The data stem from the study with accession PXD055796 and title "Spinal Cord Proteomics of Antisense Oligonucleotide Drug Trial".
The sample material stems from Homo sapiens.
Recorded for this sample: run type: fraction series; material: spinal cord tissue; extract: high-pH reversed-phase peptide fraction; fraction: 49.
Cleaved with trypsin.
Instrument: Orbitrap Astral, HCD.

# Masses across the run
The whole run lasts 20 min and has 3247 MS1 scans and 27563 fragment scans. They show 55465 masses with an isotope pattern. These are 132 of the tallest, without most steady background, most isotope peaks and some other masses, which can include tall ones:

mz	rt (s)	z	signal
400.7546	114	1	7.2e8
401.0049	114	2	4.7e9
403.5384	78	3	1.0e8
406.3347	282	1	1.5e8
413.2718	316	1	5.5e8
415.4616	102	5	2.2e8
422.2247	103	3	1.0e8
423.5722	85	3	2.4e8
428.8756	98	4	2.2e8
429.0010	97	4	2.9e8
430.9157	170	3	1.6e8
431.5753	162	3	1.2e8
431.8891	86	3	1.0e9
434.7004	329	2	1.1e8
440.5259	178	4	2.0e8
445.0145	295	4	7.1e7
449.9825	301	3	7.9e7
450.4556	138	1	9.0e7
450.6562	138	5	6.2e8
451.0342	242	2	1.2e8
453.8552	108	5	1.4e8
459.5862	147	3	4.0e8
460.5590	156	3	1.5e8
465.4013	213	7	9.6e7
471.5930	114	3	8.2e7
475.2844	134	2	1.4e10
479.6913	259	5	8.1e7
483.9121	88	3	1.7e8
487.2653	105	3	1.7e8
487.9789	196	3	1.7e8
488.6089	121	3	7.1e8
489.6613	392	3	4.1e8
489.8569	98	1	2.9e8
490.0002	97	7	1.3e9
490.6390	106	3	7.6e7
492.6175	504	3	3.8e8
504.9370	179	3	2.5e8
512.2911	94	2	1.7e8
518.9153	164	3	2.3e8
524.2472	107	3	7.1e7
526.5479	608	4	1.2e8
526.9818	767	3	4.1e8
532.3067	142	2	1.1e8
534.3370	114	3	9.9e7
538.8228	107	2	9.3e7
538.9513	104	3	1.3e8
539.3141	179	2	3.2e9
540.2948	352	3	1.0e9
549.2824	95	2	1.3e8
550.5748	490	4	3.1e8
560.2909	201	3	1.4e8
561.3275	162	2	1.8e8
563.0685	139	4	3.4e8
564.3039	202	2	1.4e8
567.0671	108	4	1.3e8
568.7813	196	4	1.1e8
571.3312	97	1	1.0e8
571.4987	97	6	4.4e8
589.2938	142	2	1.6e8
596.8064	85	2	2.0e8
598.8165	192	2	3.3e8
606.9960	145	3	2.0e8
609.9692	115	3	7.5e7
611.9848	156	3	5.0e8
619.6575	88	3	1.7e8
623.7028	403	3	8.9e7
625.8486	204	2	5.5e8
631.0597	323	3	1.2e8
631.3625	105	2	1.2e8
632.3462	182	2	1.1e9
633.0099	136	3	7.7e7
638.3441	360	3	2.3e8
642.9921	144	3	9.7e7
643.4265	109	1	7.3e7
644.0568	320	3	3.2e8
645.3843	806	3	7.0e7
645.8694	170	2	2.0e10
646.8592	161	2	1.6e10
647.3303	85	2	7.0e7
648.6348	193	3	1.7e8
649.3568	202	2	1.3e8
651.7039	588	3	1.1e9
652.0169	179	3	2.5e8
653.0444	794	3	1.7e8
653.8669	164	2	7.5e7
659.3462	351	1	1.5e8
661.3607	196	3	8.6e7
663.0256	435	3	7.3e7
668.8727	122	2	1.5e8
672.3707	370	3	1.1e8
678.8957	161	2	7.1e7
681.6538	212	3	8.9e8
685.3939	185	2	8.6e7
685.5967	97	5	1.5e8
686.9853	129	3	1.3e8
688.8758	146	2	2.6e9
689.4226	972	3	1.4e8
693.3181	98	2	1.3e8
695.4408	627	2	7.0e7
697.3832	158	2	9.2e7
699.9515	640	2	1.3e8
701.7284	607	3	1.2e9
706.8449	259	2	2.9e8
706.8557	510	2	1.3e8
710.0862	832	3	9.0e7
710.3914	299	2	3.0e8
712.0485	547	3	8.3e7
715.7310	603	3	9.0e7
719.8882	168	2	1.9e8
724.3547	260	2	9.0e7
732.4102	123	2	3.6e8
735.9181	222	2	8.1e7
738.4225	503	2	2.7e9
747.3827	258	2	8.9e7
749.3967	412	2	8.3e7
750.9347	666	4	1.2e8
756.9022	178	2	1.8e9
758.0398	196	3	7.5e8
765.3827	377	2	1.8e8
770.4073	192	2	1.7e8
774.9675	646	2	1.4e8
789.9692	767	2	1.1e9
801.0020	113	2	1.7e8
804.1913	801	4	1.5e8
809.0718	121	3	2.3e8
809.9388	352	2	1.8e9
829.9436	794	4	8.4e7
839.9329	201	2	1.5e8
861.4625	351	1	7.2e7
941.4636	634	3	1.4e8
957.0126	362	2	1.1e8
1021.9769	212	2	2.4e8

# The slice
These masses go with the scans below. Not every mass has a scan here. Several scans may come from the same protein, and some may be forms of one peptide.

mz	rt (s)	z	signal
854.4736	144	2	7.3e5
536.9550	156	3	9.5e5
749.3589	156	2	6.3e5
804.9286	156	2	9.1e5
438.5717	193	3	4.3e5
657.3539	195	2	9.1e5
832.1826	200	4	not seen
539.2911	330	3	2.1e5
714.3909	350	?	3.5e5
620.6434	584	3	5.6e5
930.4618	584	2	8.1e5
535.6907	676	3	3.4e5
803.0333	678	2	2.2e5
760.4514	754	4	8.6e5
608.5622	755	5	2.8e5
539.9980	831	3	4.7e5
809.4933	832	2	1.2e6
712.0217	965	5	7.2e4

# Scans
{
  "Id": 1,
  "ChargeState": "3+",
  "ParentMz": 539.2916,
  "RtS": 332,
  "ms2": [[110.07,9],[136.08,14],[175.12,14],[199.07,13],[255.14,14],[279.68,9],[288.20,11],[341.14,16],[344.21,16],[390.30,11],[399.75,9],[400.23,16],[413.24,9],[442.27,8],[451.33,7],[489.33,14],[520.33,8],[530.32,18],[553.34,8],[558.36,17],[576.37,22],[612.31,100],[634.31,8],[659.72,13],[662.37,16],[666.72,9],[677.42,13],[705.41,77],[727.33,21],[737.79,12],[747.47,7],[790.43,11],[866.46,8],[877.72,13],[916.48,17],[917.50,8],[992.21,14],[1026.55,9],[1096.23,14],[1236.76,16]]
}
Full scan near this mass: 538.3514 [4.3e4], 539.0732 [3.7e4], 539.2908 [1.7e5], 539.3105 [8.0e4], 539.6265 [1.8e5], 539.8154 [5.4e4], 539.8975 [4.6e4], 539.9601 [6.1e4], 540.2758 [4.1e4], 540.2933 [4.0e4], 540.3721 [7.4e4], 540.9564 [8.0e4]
Rank 1: [TMTpro]-LASELADPDQPR
ID confidence: near certain, 99%
Source protein: Sodium-dependent phosphate transporter 2 (SLC20A2, Q08357)
Labelled peaks: 175.12 [y1], 255.14 [y2-NH3], 341.14 [int(PDQ)], 390.30 [a1], 400.23 [y3], 489.33 [b2], 558.36 [b3-H2O], 576.37 [b3], 612.31 [y5], 677.42 [a4], 705.41 [b4], 727.33 [y6]

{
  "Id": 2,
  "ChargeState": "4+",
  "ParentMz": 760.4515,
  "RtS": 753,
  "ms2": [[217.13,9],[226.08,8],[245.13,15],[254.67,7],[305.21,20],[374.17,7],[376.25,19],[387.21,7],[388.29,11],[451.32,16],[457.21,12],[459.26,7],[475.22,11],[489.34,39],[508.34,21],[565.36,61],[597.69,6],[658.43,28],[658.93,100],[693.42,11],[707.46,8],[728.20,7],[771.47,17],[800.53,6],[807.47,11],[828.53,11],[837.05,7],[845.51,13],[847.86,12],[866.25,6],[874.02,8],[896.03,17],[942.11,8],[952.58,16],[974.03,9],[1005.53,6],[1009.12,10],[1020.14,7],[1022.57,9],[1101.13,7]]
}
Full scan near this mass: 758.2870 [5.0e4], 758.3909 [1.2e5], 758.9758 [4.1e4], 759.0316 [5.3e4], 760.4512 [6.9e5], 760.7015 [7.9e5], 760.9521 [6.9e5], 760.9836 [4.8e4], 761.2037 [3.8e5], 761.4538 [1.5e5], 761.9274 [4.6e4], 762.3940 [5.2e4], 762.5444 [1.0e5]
Rank 1: [TMTpro]-ALPGQLK[TMTpro]PFETLLSQNQGGK[TMTpro]
ID confidence: near certain, 99%
Source protein: Glutathione S-transferase P (GSTP1, P09211)
Labelled peaks: 217.13 [int(PF-CO)], 245.13 [int(PF)], 254.67 [y2++], 305.21 [whole tag], 374.17 [int(PFE)], 376.25 [b1], 451.32 [y1], 475.22 [int(PFET)], 489.34 [b2], 508.34 [y2], 565.36 [y3], 658.93 [b7++], 693.42 [y4], 707.46 [b8++], 771.47 [b5], 807.47 [y5], 828.53 [int(PGQLK[TMTpro])], 845.51 [b10++], 896.03 [b11++], 952.58 [b12++], 1005.53 [y7-NH3], 1009.12 [b13++], 1022.57 [y7]

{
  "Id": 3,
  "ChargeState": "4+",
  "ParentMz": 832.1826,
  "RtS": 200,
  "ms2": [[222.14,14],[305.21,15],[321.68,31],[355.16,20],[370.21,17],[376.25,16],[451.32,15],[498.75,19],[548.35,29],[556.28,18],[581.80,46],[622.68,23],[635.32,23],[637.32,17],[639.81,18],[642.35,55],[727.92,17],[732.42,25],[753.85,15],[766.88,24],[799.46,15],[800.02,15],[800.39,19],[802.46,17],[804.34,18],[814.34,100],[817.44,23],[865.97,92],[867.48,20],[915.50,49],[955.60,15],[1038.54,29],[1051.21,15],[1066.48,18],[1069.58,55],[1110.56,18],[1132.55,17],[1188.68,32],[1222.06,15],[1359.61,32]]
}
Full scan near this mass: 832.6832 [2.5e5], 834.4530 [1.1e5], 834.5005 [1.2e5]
Rank 1: [TMTpro]-HAEPEQNWEAVDGSQTETEK[TMTpro]K[TMTpro]
ID confidence: very likely, 90%
Source protein: Cation-independent mannose-6-phosphate receptor (IGF2R, P11717)
Labelled peaks: 305.21 [whole tag], 321.68 [b3++], 355.16 [int(PEQ)], 370.21 [b4++], 451.32 [y1], 498.75 [b6++], 548.35 [y4-H2O++], 639.81 [b8-H2O++], 642.35 [b3], 727.92 [y7-NH3++], 799.46 [y9-H2O++], 865.97 [y10++], 915.50 [y11++], 1110.56 [b7], 1222.06 [b19++]

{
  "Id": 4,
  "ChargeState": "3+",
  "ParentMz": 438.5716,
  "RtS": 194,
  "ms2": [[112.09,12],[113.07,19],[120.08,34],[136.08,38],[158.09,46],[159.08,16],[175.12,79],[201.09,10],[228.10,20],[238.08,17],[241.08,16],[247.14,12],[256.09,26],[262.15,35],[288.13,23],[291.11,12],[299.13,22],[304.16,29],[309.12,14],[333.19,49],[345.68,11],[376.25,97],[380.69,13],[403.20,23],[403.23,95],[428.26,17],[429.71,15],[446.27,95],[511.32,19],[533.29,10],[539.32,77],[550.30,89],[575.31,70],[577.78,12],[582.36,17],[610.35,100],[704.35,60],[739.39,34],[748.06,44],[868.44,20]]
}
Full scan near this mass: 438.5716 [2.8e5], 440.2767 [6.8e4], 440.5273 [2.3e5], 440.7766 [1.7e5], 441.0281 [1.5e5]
Rank 1: [TMTpro]-AYAEELASR
ID confidence: near certain, 99%
Source protein: Inactive hydroxysteroid dehydrogenase-like protein 1 (HSDL1, Q3SXM5)
Labelled peaks: 136.08 [imm. Y], 158.09 [y1-NH3], 159.08 [int(AS)], 175.12 [y1], 201.09 [int(AE)], 262.15 [y2], 333.19 [y3], 376.25 [b1], 428.26 [y4-H2O], 446.27 [y4], 511.32 [a2], 539.32 [b2], 575.31 [y5], 582.36 [a3], 610.35 [b3], 704.35 [y6], 739.39 [b4], 868.44 [b5]

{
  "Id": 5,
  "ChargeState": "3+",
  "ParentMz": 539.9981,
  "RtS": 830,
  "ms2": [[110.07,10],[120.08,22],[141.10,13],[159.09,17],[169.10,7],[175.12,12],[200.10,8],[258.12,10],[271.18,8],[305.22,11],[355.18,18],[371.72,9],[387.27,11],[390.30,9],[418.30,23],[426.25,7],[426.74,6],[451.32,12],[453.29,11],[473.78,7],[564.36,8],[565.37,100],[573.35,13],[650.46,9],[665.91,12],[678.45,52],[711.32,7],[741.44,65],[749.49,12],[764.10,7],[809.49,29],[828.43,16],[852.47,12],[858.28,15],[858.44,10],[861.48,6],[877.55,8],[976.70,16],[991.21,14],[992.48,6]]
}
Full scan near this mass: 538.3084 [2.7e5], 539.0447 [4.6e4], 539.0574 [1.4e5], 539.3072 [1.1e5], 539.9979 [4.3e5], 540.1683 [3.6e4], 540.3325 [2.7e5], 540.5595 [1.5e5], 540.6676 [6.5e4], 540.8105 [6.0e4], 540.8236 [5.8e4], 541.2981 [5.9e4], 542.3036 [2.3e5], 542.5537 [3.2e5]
Rank 1: [TMTpro]-IFIAQPAWVLR
ID confidence: near certain, 99%
Source protein: DnaJ homolog subfamily C member 13 (DNAJC13, O75165)
Labelled peaks: 120.08 [imm. F], 141.10 [int(PA-CO)], 159.09 [imm. W], 169.10 [int(PA)], 175.12 [y1], 200.10 [int(AQ)], 258.12 [int(AW)], 271.18 [y2-NH3], 305.22 [whole tag], 355.18 [int(PAW)], 387.27 [y3], 390.30 [a1], 418.30 [b1], 426.74 [y7-NH3++], 565.37 [b2], 573.35 [y4], 650.46 [a3], 678.45 [b3], 741.44 [y6], 749.49 [b4], 852.47 [y7-NH3], 877.55 [b5]

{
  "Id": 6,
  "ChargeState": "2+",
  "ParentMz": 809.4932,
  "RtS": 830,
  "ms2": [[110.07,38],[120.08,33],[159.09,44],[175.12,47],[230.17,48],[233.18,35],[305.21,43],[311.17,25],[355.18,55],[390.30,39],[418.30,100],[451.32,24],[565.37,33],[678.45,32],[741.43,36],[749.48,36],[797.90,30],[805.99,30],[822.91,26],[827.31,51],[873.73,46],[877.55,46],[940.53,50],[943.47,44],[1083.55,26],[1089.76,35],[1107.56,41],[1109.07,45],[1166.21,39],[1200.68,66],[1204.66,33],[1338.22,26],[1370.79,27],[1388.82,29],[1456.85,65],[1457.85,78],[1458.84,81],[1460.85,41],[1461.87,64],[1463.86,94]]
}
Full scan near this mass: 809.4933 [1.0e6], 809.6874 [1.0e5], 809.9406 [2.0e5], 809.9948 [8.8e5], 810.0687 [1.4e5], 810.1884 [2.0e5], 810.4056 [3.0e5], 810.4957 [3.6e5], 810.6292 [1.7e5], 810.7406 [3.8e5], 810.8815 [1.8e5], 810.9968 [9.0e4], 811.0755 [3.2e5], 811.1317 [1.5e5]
Same neutral mass as scan 5, at another charge and at about the same time. The peaks in common include scan 5's b1, b2, b3, b4, b5, y1 and y6.
Rank 1: [TMTpro]-IFIAQPAWVLR
ID confidence: near certain, 99%
Source protein: DnaJ homolog subfamily C member 13 (DNAJC13, O75165)
Labelled peaks: 120.08 [imm. F], 159.09 [imm. W], 175.12 [y1], 305.21 [whole tag], 355.18 [int(PAW)], 390.30 [a1], 418.30 [b1], 565.37 [b2], 678.45 [b3], 741.43 [y6], 749.48 [b4], 877.55 [b5], 940.53 [y8], 1200.68 [y10]

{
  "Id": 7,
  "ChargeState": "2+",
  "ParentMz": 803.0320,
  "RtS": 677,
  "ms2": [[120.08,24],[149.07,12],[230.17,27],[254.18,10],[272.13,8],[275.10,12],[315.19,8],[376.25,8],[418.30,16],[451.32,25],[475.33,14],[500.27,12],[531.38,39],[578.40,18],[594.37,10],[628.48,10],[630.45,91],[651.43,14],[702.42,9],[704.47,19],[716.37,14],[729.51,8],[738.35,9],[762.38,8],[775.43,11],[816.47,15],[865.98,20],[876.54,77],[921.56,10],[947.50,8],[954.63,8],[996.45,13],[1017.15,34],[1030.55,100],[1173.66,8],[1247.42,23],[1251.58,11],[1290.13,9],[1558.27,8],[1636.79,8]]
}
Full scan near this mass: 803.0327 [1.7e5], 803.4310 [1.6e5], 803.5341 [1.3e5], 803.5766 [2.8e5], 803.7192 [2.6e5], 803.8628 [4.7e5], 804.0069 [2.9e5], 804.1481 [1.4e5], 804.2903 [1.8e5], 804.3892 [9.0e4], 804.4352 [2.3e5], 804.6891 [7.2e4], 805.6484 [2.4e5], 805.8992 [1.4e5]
Rank 1: [TMTpro]-LLVVPGASIK[TMTpro]
ID confidence: near certain, 99%
Source protein: Intermembrane lipid transfer protein VPS13C (VPS13C, Q709C8)
Labelled peaks: 418.30 [b1], 451.32 [y1], 531.38 [b2], 630.45 [b3], 651.43 [y3], 729.51 [b4], 876.54 [y6], 954.63 [b7]

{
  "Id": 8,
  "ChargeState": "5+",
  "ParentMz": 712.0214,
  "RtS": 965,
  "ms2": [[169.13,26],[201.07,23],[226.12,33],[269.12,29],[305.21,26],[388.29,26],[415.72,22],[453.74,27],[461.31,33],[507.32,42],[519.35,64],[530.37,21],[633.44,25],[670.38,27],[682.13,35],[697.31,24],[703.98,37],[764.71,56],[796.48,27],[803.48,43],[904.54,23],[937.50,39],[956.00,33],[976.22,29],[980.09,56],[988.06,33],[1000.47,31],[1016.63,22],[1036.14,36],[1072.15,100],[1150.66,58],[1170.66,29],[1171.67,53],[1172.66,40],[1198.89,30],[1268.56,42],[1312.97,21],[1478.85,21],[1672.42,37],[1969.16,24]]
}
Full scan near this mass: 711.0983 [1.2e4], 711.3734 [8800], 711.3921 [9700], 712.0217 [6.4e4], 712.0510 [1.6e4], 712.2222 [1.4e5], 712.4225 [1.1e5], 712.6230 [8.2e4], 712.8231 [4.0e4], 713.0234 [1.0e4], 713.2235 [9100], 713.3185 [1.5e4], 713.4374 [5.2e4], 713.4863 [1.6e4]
Rank 1: [TMTpro]-TILQASLPQNDIEILK[TMTpro]PVNMLLSIQR
ID confidence: toss-up, 60%
Could also be: something unlisted, toss-up, 40%
Source protein: Intermembrane lipid transfer protein VPS13C (VPS13C, Q709C8), if the peptide is right
Labelled peaks: 305.21 [whole tag], 519.35 [b2], 1036.14 [y15++], 1150.66 [y17++], 1170.66 [y10]

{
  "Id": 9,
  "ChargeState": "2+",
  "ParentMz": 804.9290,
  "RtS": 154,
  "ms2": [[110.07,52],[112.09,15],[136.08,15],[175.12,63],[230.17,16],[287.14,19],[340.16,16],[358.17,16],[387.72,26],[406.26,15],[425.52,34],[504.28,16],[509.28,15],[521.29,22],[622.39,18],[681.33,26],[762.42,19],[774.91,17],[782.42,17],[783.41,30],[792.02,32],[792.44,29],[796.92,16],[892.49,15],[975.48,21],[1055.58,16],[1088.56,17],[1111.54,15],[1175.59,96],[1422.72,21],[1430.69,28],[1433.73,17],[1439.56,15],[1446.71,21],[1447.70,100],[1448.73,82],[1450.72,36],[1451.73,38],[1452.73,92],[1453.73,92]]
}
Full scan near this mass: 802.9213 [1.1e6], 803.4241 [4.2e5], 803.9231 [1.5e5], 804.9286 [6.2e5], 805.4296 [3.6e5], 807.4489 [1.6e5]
Rank 1: [TMTpro]-ESLSAATAQAAER
ID confidence: very likely, 90%
Source protein: Intermembrane lipid transfer protein VPS13C (VPS13C, Q709C8)
Labelled peaks: 112.09 [imm. R-NH3], 175.12 [y1], 287.14 [y2-NH3], 358.17 [y3-NH3], 406.26 [a1], 521.29 [b2], 792.44 [b5], 975.48 [y10], 1088.56 [y11], 1175.59 [y12]

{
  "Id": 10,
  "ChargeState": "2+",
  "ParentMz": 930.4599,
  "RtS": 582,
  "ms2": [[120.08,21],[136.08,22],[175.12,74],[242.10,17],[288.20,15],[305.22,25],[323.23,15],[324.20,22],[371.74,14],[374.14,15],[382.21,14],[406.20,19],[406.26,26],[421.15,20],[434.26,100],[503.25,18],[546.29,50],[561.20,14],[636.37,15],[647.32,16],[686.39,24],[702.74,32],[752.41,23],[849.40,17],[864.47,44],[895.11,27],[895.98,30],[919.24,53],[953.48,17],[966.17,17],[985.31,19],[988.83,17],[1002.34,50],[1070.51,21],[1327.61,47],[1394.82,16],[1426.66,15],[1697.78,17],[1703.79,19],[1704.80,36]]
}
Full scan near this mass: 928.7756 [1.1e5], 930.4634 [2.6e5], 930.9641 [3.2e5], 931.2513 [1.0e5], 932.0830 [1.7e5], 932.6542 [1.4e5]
Rank 1: [TMTpro]-EVPC[Carbamidomethyl]YVFDEELR
ID confidence: near certain, 99%
Source protein: Cation-independent mannose-6-phosphate receptor (IGF2R, P11717)
Labelled peaks: 120.08 [imm. F], 136.08 [imm. Y], 175.12 [y1], 288.20 [y2], 406.26 [a1], 421.15 [int(PC[Carbamidomethyl]Y)], 434.26 [b1], 546.29 [y4], 953.48 [b5], 1070.51 [y8], 1327.61 [y10], 1426.66 [y11]

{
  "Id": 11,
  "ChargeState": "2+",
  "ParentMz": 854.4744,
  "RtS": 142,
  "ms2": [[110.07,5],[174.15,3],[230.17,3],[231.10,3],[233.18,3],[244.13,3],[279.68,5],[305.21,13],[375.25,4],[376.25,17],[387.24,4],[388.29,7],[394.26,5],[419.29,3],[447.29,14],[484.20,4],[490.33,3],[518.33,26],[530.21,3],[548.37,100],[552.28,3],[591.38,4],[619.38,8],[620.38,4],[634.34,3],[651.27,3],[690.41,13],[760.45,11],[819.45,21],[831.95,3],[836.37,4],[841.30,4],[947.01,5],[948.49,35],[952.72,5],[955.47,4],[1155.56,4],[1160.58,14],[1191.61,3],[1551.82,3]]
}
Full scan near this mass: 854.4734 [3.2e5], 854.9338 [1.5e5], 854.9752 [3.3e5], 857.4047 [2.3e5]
Rank 1: [TMTpro]-AAATAEEPDPK[TMTpro]
ID confidence: near certain, 99%
Source protein: Nucleosome assembly protein 1-like 4 (NAP1L4, Q99733)
Labelled peaks: 244.13 [int(AAT)], 305.21 [whole tag], 376.25 [b1], 419.29 [a2], 447.29 [b2], 490.33 [a3], 518.33 [b3], 548.37 [y2], 591.38 [a4], 619.38 [b4], 690.41 [b5], 760.45 [y4], 819.45 [b6], 948.49 [b7], 1160.58 [b9]

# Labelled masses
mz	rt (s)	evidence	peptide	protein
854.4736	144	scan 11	[TMTpro]-AAATAEEPDPK[TMTpro]	NAP1L4
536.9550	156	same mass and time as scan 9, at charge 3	[TMTpro]-ESLSAATAQAAER	VPS13C
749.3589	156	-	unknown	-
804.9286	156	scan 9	[TMTpro]-ESLSAATAQAAER	VPS13C
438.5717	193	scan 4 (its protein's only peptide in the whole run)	[TMTpro]-AYAEELASR	HSDL1 (rests on one peptide)
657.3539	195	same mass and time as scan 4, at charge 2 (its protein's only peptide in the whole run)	[TMTpro]-AYAEELASR	HSDL1 (rests on one peptide)
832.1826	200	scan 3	[TMTpro]-HAEPEQNWEAVDGSQTETEK[TMTpro]K[TMTpro]	IGF2R
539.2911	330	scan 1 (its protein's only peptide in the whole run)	[TMTpro]-LASELADPDQPR	SLC20A2 (rests on one peptide)
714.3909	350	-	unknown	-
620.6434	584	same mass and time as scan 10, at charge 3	[TMTpro]-EVPC[Carbamidomethyl]YVFDEELR	IGF2R
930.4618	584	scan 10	[TMTpro]-EVPC[Carbamidomethyl]YVFDEELR	IGF2R
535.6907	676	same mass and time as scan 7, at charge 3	[TMTpro]-LLVVPGASIK[TMTpro]	VPS13C
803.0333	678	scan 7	[TMTpro]-LLVVPGASIK[TMTpro]	VPS13C
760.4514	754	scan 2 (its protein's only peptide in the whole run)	[TMTpro]-ALPGQLK[TMTpro]PFETLLSQNQGGK[TMTpro]	GSTP1 (rests on one peptide)
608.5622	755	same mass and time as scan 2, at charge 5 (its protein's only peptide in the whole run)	[TMTpro]-ALPGQLK[TMTpro]PFETLLSQNQGGK[TMTpro]	GSTP1 (rests on one peptide)
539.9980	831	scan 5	[TMTpro]-IFIAQPAWVLR	DNAJC13
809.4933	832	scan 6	[TMTpro]-IFIAQPAWVLR	DNAJC13
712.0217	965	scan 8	[TMTpro]-TILQASLPQNDIEILK[TMTpro]PVNMLLSIQR (uncertain)	VPS13C, if the peptide is right

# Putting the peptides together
- Scans 3 and 10: 2 peptides of Cation-independent mannose-6-phosphate receptor (IGF2R, P11717). These scans cover residues 171-182 and 492-512 of its 2491 residues.
- Scans 7 and 9: 2 peptides of Intermembrane lipid transfer protein VPS13C (VPS13C, Q709C8). These scans cover residues 88-97 and 1212-1224 of its 3753 residues. Scan 8 may belong here too.